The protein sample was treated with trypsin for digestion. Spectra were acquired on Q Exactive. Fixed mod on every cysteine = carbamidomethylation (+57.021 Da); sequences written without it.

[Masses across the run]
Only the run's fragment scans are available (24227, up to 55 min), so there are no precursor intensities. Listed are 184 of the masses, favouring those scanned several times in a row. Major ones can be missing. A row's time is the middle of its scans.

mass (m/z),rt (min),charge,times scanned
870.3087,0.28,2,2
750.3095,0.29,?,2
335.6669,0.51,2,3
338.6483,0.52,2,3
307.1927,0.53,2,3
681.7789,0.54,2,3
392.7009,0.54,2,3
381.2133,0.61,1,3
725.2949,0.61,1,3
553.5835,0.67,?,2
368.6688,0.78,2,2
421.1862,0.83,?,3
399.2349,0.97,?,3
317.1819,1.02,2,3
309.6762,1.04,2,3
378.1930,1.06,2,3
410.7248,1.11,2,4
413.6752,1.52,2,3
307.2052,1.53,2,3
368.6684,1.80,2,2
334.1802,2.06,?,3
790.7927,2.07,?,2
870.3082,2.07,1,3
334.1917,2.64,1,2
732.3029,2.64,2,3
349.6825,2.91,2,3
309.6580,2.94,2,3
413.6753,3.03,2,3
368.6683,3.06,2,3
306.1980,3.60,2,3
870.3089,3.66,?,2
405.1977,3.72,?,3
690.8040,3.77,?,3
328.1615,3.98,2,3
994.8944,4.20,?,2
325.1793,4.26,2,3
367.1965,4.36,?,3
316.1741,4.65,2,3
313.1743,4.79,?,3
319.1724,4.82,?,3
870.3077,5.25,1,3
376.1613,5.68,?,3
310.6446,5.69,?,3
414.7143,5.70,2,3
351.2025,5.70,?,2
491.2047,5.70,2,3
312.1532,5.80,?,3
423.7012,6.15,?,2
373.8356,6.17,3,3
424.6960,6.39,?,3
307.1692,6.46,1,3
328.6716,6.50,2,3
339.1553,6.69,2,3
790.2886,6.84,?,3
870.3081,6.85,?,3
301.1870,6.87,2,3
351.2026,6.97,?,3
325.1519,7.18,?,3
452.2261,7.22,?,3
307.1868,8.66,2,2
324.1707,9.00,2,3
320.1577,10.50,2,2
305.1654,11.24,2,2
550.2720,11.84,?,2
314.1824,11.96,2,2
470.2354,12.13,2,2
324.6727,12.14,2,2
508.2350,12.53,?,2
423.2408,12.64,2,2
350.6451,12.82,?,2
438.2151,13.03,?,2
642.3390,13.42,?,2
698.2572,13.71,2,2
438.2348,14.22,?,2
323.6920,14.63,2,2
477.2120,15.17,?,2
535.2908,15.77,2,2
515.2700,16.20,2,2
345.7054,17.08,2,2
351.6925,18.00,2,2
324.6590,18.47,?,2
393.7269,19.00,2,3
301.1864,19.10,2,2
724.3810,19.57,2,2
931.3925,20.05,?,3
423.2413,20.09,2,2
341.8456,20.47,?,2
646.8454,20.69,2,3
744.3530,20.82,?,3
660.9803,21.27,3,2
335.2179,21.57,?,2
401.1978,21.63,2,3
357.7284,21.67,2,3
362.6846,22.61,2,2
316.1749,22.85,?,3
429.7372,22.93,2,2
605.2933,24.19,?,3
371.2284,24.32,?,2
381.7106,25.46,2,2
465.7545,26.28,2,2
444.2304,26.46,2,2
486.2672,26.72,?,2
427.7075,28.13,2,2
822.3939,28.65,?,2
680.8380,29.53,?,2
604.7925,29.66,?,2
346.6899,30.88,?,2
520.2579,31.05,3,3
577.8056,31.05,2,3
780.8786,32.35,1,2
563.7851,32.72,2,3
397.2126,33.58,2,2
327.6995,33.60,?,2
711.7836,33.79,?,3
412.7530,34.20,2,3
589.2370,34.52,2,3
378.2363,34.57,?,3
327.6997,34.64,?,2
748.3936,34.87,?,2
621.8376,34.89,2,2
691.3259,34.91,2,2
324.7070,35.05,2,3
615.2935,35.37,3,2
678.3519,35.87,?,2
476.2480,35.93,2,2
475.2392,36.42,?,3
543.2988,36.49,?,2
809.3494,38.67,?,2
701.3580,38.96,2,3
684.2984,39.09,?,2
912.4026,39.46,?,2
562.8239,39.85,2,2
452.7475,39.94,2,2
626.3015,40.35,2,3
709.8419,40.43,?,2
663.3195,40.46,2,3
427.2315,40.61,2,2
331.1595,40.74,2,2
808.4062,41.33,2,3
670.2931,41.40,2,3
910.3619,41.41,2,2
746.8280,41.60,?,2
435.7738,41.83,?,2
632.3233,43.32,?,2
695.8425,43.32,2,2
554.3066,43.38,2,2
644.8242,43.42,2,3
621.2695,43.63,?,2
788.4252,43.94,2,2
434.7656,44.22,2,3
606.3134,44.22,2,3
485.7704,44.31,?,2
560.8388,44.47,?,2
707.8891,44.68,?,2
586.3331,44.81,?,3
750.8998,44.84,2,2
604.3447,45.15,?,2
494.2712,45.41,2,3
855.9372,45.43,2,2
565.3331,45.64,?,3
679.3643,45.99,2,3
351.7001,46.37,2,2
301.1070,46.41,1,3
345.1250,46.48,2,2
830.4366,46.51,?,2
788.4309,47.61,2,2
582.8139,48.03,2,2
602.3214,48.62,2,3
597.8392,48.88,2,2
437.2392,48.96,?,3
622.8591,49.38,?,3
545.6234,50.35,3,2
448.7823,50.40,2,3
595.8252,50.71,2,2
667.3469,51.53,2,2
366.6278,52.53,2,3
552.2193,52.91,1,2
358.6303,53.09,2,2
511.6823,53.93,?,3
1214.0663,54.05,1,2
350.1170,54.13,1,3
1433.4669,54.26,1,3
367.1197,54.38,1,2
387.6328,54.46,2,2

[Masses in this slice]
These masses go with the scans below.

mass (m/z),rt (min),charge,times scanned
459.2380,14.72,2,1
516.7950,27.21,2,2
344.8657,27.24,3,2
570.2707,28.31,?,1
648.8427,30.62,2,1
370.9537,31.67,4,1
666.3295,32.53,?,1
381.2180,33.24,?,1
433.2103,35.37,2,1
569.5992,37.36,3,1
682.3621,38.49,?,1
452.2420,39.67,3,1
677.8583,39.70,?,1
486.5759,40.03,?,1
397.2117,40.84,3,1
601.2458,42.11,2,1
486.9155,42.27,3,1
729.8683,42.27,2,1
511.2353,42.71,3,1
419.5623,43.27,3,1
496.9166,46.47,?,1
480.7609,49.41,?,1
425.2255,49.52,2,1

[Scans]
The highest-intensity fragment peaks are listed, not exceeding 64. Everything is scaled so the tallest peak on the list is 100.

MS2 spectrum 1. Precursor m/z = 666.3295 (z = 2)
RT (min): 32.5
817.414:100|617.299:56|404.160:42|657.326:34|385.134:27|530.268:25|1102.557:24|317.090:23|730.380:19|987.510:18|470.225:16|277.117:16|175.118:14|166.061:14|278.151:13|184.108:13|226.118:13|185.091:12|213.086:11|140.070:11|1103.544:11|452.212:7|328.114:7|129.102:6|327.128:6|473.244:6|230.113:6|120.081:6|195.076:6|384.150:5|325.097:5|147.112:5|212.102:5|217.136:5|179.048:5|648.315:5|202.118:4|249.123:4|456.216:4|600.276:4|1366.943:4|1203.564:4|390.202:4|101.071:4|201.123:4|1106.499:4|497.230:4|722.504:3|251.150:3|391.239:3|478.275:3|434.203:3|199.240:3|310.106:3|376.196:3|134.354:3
Fragment matches: y1 (175.118), y3 (376.196), y4 (473.244), y5 (530.268), y6 (617.299), y7 (730.380), y8 (817.414), y10 (987.510), y11 (1102.557), b2 (230.113), y4-NH3 (456.216), y6-NH3 (600.276), b2-H2O (212.102), b2-NH3 (213.086), b3-H2O (327.128), b3-NH3 (328.114), b4-H2O (384.150), b4-NH3 (385.134), b5-H2O (497.230), a1 (101.071), a2 (202.118), precursor-H2O 2+ (657.326), internal PS (185.091), internal IS (201.123)
Interpretation: QTDGISLSGPSNR
Confidence: 0.99

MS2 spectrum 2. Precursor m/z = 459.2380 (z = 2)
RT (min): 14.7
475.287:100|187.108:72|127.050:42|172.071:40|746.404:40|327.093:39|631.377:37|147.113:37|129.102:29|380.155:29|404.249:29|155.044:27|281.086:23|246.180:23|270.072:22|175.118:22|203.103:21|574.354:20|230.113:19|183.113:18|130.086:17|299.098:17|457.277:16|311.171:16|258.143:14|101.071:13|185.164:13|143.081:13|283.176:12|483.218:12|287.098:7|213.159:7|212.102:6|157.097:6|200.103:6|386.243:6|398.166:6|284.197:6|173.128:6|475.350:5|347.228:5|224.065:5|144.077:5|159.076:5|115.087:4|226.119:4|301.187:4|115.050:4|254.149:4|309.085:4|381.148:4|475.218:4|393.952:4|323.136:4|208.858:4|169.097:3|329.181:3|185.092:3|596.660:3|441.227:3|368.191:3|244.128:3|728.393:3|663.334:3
Fragment matches: nothing assigned
Interpretation: none found

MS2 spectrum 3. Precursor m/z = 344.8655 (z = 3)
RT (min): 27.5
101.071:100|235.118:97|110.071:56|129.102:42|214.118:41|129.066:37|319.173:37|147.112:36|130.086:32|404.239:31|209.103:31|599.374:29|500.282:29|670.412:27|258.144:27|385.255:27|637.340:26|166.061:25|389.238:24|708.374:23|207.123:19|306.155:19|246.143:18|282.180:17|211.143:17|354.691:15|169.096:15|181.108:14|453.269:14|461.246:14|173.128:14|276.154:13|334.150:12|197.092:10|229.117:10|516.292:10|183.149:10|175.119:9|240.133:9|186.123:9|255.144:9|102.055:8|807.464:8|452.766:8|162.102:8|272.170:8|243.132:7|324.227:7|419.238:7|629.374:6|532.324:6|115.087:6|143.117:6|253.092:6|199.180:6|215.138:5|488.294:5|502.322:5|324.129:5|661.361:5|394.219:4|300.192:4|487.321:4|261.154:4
Fragment matches: y1 (147.112), y2 (276.154), y3 (389.238), y4 (502.322), y5 (599.374), y5 2+ (300.192), y6 (670.412), y7 (807.464), y7 2+ (404.239), y8 2+ (452.766), b2 (129.066), y1-H2O (129.102), y1-NH3 (130.086), y2-H2O (258.144), a2 (101.071), internal APL (282.180), internal APH (306.155), internal PLL (324.227), internal HAPL (419.238), internal PLLE (453.269), internal PHAPL (516.292), internal PHAPLL (629.374), immonium E (102.055), immonium H (110.071)
Interpretation: GAPHAPLLEK
Confidence: 0.99

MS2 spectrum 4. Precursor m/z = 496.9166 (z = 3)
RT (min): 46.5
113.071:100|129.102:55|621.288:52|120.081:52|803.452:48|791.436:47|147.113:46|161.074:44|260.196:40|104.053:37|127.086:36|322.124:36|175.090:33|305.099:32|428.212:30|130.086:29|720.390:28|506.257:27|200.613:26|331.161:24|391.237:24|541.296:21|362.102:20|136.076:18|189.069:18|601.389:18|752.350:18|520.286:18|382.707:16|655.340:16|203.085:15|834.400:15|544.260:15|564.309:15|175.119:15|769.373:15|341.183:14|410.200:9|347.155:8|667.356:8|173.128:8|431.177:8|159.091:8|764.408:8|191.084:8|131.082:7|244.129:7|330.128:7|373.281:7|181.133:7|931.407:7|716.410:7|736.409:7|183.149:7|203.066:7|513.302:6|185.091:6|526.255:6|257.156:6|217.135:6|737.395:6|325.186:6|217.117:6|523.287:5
Fragment matches: y1 (147.113), y2 (260.196), y3 (391.237), y5 (621.288), y7 (834.400), b2 (244.129), b3 (331.161), b4 (428.212), b5 (541.296), b6 (655.340), y1-H2O (129.102), y1-NH3 (130.086), b4-H2O (410.200), b5-H2O (523.287), b7-NH3 (752.350), a5 (513.302), internal PIN (325.186), internal VDD (330.128), internal DDM (362.102), immonium M (104.053)
Interpretation: KDSPINNVDDMLK
Confidence: 0.99

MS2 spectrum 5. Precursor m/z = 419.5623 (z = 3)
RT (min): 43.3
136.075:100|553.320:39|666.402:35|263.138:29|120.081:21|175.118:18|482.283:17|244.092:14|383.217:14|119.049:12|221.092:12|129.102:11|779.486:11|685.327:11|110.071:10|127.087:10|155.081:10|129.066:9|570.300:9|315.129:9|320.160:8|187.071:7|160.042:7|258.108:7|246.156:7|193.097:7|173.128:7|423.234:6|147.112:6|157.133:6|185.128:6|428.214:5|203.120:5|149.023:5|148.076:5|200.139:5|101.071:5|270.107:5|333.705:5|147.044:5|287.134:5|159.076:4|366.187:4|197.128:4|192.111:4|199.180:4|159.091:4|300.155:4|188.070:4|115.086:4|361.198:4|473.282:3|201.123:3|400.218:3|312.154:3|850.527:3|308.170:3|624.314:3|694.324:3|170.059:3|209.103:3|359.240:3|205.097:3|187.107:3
Fragment matches: y1 (175.118), y2 (246.156), y3 (383.217), y3 2+ (192.111), y4 (482.283), y5 (553.320), y6 (666.402), y6 2+ (333.705), y7 (779.486), y8 (850.527), b2 (221.092), y3-NH3 (366.187), a2 (193.097), internal GA-CO (101.071), internal GA (129.066), internal AL-CO (157.133), internal AD-CO (159.076), internal AL (185.128), internal AD (187.071), internal HA (209.103), internal GAD (244.092), internal ADA (258.108), internal DAL (300.155), internal AVH (308.170), internal GADA (315.129), immonium H (110.071), immonium Y (136.075)
Interpretation: YGADALLAVHAR
Confidence: 0.99

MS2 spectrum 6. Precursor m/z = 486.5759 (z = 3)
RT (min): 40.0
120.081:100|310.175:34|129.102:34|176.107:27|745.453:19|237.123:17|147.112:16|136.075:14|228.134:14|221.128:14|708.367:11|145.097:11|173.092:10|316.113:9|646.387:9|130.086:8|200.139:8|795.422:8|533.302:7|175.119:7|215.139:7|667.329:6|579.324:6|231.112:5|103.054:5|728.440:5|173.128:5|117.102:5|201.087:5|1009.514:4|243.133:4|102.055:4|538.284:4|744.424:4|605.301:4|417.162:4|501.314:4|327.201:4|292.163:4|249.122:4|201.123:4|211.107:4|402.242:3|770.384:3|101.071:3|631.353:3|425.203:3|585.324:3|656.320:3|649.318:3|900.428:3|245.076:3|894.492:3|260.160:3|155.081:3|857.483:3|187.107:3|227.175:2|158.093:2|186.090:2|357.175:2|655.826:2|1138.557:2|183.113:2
Fragment matches: y1 (147.112), y2 (310.175), y3 (425.203), y4 (538.284), y5 (667.329), y6 (795.422), y7 (894.492), y8 (1009.514), y9 (1138.557), y10 2+ (605.301), y11 2+ (655.826), b2 (249.122), y1-H2O (129.102), y1-NH3 (130.086), y5-H2O (649.318), b2-H2O (231.112), a2 (221.128), a3 (292.163), internal TA-CO (145.097), internal TA-H2O (155.081), internal TA (173.092), internal AE (201.087), internal EI-CO (215.139), internal EI (243.133), internal ED (245.076), internal AED (316.113), internal TAED (417.162), immonium E (102.055), immonium F (120.081), immonium Y (136.075)
Interpretation: FTAEDVKEIDYK
Confidence: 0.99

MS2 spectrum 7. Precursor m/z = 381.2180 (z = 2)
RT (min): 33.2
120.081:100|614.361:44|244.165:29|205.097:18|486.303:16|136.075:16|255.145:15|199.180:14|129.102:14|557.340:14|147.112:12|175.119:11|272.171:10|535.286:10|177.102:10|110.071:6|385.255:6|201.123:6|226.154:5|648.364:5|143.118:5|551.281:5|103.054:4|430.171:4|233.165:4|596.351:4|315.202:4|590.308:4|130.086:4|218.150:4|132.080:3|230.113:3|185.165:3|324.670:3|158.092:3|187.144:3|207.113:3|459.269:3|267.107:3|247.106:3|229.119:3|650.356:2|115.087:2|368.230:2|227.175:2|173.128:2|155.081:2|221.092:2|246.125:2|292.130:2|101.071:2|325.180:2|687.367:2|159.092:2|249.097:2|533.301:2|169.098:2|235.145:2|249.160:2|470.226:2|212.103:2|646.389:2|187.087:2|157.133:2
Fragment matches: y1 (175.119), y2 (272.171), y3 (385.255), y4 (486.303), y5 (557.340), y6 (614.361), b2 (205.097), y1-NH3 (158.092), y2-NH3 (255.145), y3-NH3 (368.230), y6-H2O (596.351), b2-H2O (187.087), a2 (177.102), internal GAT-H2O (212.103), internal GAT (230.113), immonium F (120.081)
Interpretation: FGATLPR
Confidence: 0.99

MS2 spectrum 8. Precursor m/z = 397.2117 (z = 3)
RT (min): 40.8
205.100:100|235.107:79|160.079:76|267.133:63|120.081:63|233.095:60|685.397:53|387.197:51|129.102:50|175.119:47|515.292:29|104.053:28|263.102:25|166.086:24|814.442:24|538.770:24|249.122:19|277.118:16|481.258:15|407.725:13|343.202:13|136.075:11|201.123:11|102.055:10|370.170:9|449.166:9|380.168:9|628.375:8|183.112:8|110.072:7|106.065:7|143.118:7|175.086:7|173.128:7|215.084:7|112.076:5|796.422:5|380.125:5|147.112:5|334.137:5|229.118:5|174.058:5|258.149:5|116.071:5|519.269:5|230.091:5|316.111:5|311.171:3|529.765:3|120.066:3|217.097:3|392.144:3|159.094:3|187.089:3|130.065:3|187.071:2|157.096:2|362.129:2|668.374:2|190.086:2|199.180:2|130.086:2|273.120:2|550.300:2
Fragment matches: y1 (175.119), y3 (387.197), y4 (515.292), y4 2+ (258.149), y5 (628.375), y6 (685.397), y6 2+ (343.202), y7 (814.442), y7 2+ (407.725), y8 2+ (481.258), y9 2+ (538.770), b2 (229.118), y2-NH3 (273.120), y3-NH3 (370.170), y6-NH3 (668.374), y7-H2O (796.422), y9-H2O 2+ (529.765), a2 (201.123), internal FEG (334.137), internal DFE (392.144), internal DFEG (449.166), immonium E (102.055), immonium F (120.081)
Interpretation: IDFEGIKPDR
Confidence: 0.99

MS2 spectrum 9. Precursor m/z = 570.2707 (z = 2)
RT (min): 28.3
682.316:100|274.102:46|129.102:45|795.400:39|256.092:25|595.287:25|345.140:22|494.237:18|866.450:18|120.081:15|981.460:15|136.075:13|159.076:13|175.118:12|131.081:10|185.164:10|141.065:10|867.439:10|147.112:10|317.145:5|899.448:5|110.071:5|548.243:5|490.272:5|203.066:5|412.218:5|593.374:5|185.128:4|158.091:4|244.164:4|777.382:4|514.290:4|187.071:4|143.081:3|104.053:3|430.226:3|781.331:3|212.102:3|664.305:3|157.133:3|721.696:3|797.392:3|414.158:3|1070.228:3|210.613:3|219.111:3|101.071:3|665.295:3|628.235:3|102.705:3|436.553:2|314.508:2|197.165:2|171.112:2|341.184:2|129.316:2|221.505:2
Fragment matches: y1 (175.118), y4 (494.237), y5 (595.287), y6 (682.316), y7 (795.400), y9 (981.460), b2 (159.076), b3 (274.102), b4 (345.140), y1-NH3 (158.091), y6-H2O (664.305), y6-NH3 (665.295), y7-H2O (777.382), b2-H2O (141.065), b3-H2O (256.092), a2 (131.081), a4 (317.145), internal AL-CO (157.133), internal AL (185.128), internal DA (187.071), internal SD (203.066), immonium M (104.053)
Interpretation: ASDALSTSMTR
Confidence: 0.99

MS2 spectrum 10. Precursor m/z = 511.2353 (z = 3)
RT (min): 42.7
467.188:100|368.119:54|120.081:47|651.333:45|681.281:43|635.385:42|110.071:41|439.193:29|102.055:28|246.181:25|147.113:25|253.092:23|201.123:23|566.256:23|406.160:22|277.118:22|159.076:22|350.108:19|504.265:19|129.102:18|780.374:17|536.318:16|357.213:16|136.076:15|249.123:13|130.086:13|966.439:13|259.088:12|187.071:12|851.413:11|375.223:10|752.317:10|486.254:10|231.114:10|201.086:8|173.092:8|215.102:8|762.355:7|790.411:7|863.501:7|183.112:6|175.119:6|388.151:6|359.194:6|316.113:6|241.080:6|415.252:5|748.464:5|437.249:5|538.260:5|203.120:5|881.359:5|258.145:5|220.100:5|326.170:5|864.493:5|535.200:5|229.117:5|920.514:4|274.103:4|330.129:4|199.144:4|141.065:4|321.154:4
Fragment matches: y1 (147.113), y2 (246.181), y3 (375.223), y4 (504.265), y5 (651.333), y5 2+ (326.170), y6 (780.374), y7 (851.413), y8 (966.439), b2 (253.092), b3 (368.119), b4 (467.188), b5 (566.256), b6 (681.281), b7 (752.317), b8 (881.359), y1-H2O (129.102), y1-NH3 (130.086), y3-H2O (357.213), y4-H2O (486.254), b3-H2O (350.108), a4 (439.193), a5 (538.260), internal DA-CO (159.076), internal AE-CO (173.092), internal DA (187.071), internal VV (199.144), internal AE (201.086), internal EV-CO (201.123), internal DV (215.102), internal EV (229.117), internal EF-CO (249.123), internal EF (277.118), internal DAE (316.113), internal DDV (330.129), internal EFE-H2O (388.151), internal EFE (406.160), internal EFEE (535.200), immonium E (102.055), immonium H (110.071), immonium F (120.081)
Interpretation: HDDVVDAEFEEVK
Confidence: 0.99

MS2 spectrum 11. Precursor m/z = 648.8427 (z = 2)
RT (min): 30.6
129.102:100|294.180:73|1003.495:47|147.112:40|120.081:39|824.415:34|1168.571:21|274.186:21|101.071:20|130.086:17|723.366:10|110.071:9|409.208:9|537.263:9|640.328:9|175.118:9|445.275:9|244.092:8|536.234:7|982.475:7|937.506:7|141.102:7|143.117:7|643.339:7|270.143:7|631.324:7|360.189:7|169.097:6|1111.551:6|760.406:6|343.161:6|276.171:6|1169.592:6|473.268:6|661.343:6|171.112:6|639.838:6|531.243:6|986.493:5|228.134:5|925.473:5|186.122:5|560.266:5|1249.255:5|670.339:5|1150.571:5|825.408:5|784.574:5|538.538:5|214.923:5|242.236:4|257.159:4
Fragment matches: y1 (147.112), y2 (294.180), y3 (409.208), y4 (537.263), y6 (723.366), y7 (824.415), y8 (937.506), y10 (1111.551), y11 (1168.571), b2 (186.122), b4 (360.189), b5 (473.268), b7 (661.343), b8 (760.406), b10 (1003.495), b11 (1150.571), y1-H2O (129.102), y1-NH3 (130.086), y2-H2O (276.171), b2-NH3 (169.097), b4-NH3 (343.161), b7-H2O (643.339), b10-NH3 (986.493), a5 (445.275), precursor-H2O 2+ (639.838), precursor-NH3 2+ (640.328), internal VQ (228.134), internal QD (244.092), immonium Q (101.071), immonium F (120.081)
Interpretation: KGSSITSVQDFK
Confidence: 0.99

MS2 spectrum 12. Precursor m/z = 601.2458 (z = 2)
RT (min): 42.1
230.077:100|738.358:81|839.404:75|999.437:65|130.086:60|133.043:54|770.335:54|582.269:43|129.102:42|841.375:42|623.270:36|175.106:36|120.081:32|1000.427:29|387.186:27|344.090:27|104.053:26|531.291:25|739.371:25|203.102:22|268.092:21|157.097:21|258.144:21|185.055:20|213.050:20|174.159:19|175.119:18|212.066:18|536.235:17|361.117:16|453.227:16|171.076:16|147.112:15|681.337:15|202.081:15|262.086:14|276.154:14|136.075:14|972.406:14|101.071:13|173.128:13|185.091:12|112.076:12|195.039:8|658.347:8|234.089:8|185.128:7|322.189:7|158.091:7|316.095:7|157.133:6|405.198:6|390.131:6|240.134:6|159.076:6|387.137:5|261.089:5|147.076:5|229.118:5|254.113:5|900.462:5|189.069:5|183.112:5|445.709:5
Fragment matches: y1 (147.112), y2 (276.154), y3 (405.198), y4 (536.235), y5 (623.270), y6 (770.335), y7 (841.375), y8 (972.406), b2 (230.077), b3 (361.117), y1-H2O (129.102), y1-NH3 (130.086), y2-H2O (258.144), y3-H2O (387.186), b2-H2O (212.066), b2-NH3 (213.050), b3-NH3 (344.090), a2 (202.081), internal MEE (390.131), immonium M (104.053), immonium F (120.081)
Interpretation: DNMAFSMEEK
Confidence: 0.99
Likely also present: TTCTGVEMFR, 2+, precursor 601.27. Ions: y1 (175.119), b2 (203.102), y2 (322.189), y3 (453.227), y4 (582.269), y5 (681.337), y6 (738.358), y7 (839.404), y8 (999.437)

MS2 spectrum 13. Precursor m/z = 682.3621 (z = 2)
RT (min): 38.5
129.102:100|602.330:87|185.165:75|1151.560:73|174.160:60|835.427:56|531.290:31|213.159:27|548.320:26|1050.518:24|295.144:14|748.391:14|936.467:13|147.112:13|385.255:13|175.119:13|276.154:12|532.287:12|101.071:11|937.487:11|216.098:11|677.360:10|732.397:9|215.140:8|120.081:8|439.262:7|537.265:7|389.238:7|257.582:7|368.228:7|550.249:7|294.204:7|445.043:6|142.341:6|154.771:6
Fragment matches: y1 (175.119), y3 (385.255), y4 (548.320), y5 (677.360), y6 (748.391), y7 (835.427), y8 (936.467), y9 (1050.518), y10 (1151.560), b2 (213.159), y3-NH3 (368.228), y4-NH3 (531.290), a2 (185.165), internal IT (215.140), internal TN (216.098)
Interpretation: VITNTSAEYPLR
Confidence: 0.99

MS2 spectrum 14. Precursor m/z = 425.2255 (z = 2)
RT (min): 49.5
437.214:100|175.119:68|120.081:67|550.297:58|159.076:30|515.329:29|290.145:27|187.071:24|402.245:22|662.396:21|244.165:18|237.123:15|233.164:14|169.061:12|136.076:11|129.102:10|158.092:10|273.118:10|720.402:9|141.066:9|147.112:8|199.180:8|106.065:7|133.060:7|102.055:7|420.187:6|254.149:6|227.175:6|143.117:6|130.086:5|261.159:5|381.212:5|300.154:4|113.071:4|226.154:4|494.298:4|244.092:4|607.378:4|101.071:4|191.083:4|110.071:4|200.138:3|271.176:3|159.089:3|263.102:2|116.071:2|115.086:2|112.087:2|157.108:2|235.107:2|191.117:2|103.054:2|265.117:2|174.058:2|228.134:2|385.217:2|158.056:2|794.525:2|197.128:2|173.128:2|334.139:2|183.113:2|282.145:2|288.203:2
Fragment matches: y1 (175.119), y2 (290.145), y3 (437.214), y4 (550.297), y6 (720.402), b2 (187.071), b3 (300.154), y1-H2O (157.108), y1-NH3 (158.092), y2-NH3 (273.118), y3-NH3 (420.187), b2-H2O (169.061), b3-H2O (282.145), a1 (102.055), a2 (159.076), internal LL-CO (199.180), internal LL (227.175), internal LF-CO (233.164), internal FD-CO (235.107), internal LF (261.159), internal FD (263.102), immonium R-NH3 (112.087), immonium F (120.081)
Interpretation: EGLLFDR
Confidence: 0.98

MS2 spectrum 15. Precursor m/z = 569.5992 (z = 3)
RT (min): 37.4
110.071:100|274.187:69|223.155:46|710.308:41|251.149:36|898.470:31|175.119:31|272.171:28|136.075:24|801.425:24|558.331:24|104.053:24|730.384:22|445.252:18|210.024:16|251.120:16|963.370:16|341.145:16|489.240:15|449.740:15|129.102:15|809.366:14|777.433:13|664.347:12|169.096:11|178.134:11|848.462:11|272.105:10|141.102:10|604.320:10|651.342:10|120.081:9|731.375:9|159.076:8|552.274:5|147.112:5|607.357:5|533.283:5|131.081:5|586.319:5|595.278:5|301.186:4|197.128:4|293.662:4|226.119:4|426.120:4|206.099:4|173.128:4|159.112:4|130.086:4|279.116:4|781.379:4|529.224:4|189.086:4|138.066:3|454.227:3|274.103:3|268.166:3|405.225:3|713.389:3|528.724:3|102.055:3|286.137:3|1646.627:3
Fragment matches: y1 (175.119), y2 (274.187), y3 (405.225), y5 (533.283), y6 (604.320), y11 2+ (595.278), b2 (159.076), b3 (274.103), a2 (131.081), immonium E (102.055), immonium M (104.053), immonium H (110.071)
Interpretation: TGDEIHTSMEAGAMVR isolated at M+2
Confidence: 0.90

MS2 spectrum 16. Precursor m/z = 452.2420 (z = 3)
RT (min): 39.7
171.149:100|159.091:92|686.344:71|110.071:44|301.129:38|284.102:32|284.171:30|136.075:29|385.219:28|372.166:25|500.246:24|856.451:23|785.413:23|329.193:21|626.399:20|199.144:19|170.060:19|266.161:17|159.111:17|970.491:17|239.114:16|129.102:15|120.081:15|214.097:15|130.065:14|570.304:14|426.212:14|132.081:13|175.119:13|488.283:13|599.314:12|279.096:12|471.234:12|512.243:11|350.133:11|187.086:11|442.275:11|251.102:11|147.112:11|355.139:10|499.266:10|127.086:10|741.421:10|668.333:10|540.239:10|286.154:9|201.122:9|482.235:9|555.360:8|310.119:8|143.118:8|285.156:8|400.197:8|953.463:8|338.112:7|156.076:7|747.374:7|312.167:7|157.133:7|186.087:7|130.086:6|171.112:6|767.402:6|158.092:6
Fragment matches: y1 (147.112), y2 (284.171), y4 (500.246), y5 (599.314), y6 (686.344), y7 (785.413), y8 (856.451), b2 (199.144), b3 (385.219), b4 (499.266), b5 (570.304), b9 (970.491), y1-H2O (129.102), y1-NH3 (130.086), y2-H2O (266.161), y6-H2O (668.333), y7-H2O (767.402), b4-NH3 (482.235), b9-NH3 (953.463), a2 (171.149), internal AV-CO (143.118), internal NA-CO (158.092), internal AV (171.112), internal NA (186.087), internal TH (239.114), internal NAV (285.156), internal VW (286.154), internal WN (301.129), internal WNA (372.166), internal VWN (400.197), internal VWNA (471.234), immonium H (110.071), immonium W (159.091)
Interpretation: VVWNAVSVDTHK
Confidence: 0.99

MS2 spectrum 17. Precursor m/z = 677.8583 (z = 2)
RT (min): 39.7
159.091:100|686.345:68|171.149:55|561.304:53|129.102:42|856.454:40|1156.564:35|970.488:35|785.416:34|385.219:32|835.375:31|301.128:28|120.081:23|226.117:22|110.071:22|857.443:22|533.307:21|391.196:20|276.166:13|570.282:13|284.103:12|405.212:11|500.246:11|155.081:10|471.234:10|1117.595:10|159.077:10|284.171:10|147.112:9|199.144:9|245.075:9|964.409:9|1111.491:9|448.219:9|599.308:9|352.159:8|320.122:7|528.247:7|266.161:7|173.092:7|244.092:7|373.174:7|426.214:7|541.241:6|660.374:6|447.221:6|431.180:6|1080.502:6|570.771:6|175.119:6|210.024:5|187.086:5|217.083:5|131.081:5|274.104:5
Same neutral mass as scan 16, in a different charge state and at about the same time. Shared peaks include scan 16's b9, y1, y2, y4, y5, y6, y7 and y8.
Fragment matches: y1 (147.112), y2 (284.171), y4 (500.246), y5 (599.308), y6 (686.345), y7 (785.416), y8 (856.454), y10 (1156.564), b2 (199.144), b3 (385.219), b9 (970.488), y1-H2O (129.102), y2-H2O (266.161), y10-NH3 2+ (570.282), a2 (171.149), internal DT (217.083), internal WN (301.128), internal VWNA (471.234), immonium H (110.071), immonium W (159.091)
Interpretation: VVWNAVSVDTHK
Confidence: 0.99

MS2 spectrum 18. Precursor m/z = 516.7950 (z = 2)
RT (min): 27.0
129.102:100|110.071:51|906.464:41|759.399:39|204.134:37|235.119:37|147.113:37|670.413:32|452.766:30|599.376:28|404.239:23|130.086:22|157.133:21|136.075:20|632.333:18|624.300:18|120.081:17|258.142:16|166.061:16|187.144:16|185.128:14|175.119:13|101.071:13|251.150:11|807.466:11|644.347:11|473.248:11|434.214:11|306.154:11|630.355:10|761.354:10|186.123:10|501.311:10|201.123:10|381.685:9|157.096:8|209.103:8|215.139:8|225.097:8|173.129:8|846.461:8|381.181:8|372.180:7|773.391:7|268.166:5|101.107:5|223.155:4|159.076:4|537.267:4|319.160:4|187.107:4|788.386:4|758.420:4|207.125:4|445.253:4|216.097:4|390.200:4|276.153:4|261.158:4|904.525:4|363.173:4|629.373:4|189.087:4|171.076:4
The same neutral mass as scan 3, in a different charge state. The peaks in common include scan 3's y1, y2, y5, y6, y7, y7 2+ and y8 2+.
Fragment matches: y1 (147.113), y2 (276.153), y5 (599.376), y6 (670.413), y7 (807.466), y7 2+ (404.239), y8 (904.525), y8 2+ (452.766), b4 (363.173), b5 (434.214), b7 (644.347), y1-H2O (129.102), y1-NH3 (130.086), y2-H2O (258.142), a2 (101.071), internal APH (306.154), internal PHAPLL (629.373), immonium K (101.107), immonium H (110.071)
Interpretation: GAPHAPLLEK
Confidence: 0.99

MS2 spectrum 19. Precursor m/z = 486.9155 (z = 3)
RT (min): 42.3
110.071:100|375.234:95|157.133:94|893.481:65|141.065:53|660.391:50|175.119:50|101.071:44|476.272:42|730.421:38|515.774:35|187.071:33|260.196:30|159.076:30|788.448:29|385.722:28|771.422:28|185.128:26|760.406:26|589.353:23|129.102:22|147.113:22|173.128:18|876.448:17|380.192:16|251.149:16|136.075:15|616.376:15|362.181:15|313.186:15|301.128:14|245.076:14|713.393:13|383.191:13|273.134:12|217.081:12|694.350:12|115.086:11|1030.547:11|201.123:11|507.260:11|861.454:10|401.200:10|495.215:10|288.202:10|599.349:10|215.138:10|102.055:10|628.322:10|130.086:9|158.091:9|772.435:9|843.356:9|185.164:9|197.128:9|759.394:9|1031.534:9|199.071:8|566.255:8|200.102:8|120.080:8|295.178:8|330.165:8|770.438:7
Fragment matches: y1 (175.119), y2 (288.202), y3 (375.234), y5 (616.376), y6 (730.421), y7 (893.481), y8 (1030.547), y8 2+ (515.774), y11 2+ (694.350), b2 (187.071), b5 (566.255), b7 (843.356), y1-NH3 (158.091), y5-NH3 (599.349), y6-NH3 (713.393), y7-NH3 (876.448), y8-NH3 2+ (507.260), y10-NH3 2+ (628.322), a2 (159.076), internal IS-CO (173.128), internal IS (201.123), internal DE-CO (217.081), internal DE (245.076), internal LH (251.149), internal HY-CO (273.134), internal HY (301.128), internal ELH-H2O (362.181), internal ELH (380.192), internal DELH (495.215), immonium Q (101.071), immonium E (102.055), immonium H (110.071), immonium Y (136.075)
Interpretation: ADELHYNQISLR
Confidence: 0.99

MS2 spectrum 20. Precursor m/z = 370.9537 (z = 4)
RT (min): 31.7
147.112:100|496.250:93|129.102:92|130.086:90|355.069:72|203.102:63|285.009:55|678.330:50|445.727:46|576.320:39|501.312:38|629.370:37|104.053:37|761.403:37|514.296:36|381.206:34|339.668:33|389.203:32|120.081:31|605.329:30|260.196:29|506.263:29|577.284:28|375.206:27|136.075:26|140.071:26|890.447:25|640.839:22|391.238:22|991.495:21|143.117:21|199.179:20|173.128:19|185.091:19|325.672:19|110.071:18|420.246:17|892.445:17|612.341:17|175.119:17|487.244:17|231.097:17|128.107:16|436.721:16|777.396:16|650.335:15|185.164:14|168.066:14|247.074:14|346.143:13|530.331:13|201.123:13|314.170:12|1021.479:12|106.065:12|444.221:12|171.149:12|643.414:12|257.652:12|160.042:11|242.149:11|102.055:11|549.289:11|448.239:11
Fragment matches: y1 (147.112), y2 (260.196), y3 (391.238), y4 (506.263), y5 (605.329), y10 2+ (576.320), y11 2+ (640.839), b2 (201.123), b7 (777.396), b7 2+ (389.203), y1-H2O (129.102), y1-NH3 (130.086), a2 (173.128), internal VVD (314.170), internal VDM (346.143), internal TEGR (444.221), internal GRPH (448.239), immonium E (102.055), immonium M (104.053), immonium H (110.071)
Interpretation: VTEGRPHVVDMIK
Confidence: 0.99

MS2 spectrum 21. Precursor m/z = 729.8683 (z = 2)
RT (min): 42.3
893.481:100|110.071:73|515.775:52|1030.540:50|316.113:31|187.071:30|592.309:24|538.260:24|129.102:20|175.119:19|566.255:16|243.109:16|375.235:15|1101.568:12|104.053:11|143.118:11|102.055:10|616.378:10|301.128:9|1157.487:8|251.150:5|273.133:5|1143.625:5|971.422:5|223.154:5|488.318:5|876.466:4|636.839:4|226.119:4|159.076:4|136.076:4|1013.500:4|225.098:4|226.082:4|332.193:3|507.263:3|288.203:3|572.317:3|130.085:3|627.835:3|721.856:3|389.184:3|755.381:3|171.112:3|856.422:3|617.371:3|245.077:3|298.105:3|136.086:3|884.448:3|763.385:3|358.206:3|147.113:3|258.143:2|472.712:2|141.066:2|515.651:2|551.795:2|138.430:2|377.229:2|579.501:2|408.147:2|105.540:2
Same neutral mass as scan 19, in a different charge state and at about the same time. Recurring here: scan 19's b5, y1, y2, y3, y5, y7, y8 and y8 2+.
Fragment matches: y1 (175.119), y2 (288.203), y3 (375.235), y4 (488.318), y5 (616.378), y7 (893.481), y8 (1030.540), y8 2+ (515.775), y9 (1143.625), y9 2+ (572.317), y10 2+ (636.839), b2 (187.071), b3 (316.113), b5 (566.255), b8 (971.422), y3-NH3 (358.206), y7-NH3 (876.466), y8-NH3 2+ (507.263), y10-H2O 2+ (627.835), b3-H2O (298.105), a2 (159.076), a5 (538.260), internal LH-CO (223.154), internal NQ (243.109), internal DE (245.077), internal LH (251.150), internal HY-CO (273.133), internal HY (301.128), immonium E (102.055), immonium H (110.071), immonium Y (136.076)
Interpretation: ADELHYNQISLR
Confidence: 0.99

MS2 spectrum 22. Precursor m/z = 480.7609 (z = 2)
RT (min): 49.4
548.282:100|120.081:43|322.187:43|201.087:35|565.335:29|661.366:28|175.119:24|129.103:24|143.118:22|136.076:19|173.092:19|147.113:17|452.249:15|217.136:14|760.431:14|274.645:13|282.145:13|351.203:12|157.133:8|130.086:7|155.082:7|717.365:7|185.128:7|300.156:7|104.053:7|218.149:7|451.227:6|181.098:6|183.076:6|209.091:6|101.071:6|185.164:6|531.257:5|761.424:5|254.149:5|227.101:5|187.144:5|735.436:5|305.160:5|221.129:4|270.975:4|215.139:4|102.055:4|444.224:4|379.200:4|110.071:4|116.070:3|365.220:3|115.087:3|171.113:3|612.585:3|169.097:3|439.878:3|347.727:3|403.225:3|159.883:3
Fragment matches: y1 (175.119), y2 (322.187), y3 (451.227), y4 (548.282), y4 2+ (274.645), y5 (661.366), y6 (760.431), b2 (201.087), b3 (300.156), y2-NH3 (305.160), y4-NH3 (531.257), b2-H2O (183.076), b3-H2O (282.145), a1 (102.055), a2 (173.092), internal AV-CO (143.118), internal AV (171.113), internal PE-H2O (209.091), internal PE (227.101), immonium F (120.081)
Interpretation: EAVLPEFR
Confidence: 0.99

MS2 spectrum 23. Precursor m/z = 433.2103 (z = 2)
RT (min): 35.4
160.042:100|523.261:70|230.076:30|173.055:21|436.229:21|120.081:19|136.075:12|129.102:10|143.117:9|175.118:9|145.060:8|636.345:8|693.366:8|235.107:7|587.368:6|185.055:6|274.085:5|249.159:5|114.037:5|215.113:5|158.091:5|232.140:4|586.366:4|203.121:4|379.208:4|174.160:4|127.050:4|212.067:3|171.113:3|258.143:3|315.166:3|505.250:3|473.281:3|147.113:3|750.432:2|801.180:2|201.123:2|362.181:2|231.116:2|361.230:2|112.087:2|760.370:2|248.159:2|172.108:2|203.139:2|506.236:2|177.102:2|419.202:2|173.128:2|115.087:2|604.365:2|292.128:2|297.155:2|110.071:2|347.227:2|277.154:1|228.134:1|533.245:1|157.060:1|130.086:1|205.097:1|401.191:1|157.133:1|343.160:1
Fragment matches: y1 (175.118), y2 (232.140), y3 (379.208), y4 (436.229), y5 (523.261), y6 (636.345), y7 (693.366), b2 (173.055), b3 (230.076), b4 (343.160), y1-NH3 (158.091), y2-NH3 (215.113), y3-NH3 (362.181), y4-NH3 (419.202), y5-H2O (505.250), y5-NH3 (506.236), b3-H2O (212.067), a2 (145.060), a4 (315.166), internal GL-CO (143.117), internal GL (171.113), internal LS-CO (173.128), internal GF-CO (177.102), internal LS (201.123), internal GF (205.097), internal GGL (228.134), internal GLS (258.143), internal SGF (292.128), immonium R-NH3 (112.087), immonium F (120.081)
Interpretation: DGGLSGFGR
Confidence: 0.99

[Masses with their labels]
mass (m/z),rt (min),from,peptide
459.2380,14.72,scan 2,unknown
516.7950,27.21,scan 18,GAPHAPLLEK
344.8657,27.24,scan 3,GAPHAPLLEK
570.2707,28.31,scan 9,ASDALSTSMTR
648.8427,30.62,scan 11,KGSSITSVQDFK
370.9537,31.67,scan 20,VTEGRPHVVDMIK
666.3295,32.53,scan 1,QTDGISLSGPSNR
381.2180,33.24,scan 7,FGATLPR
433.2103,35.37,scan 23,DGGLSGFGR
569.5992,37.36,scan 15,TGDEIHTSMEAGAMVR isolated at M+2
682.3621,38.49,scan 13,VITNTSAEYPLR
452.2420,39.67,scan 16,VVWNAVSVDTHK
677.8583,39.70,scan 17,VVWNAVSVDTHK
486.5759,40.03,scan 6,FTAEDVKEIDYK
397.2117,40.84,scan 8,IDFEGIKPDR
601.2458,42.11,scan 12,DNMAFSMEEK
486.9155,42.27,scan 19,ADELHYNQISLR
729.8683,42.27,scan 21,ADELHYNQISLR
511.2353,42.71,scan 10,HDDVVDAEFEEVK
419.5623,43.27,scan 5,YGADALLAVHAR
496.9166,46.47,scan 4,KDSPINNVDDMLK
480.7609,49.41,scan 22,EAVLPEFR
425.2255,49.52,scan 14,EGLLFDR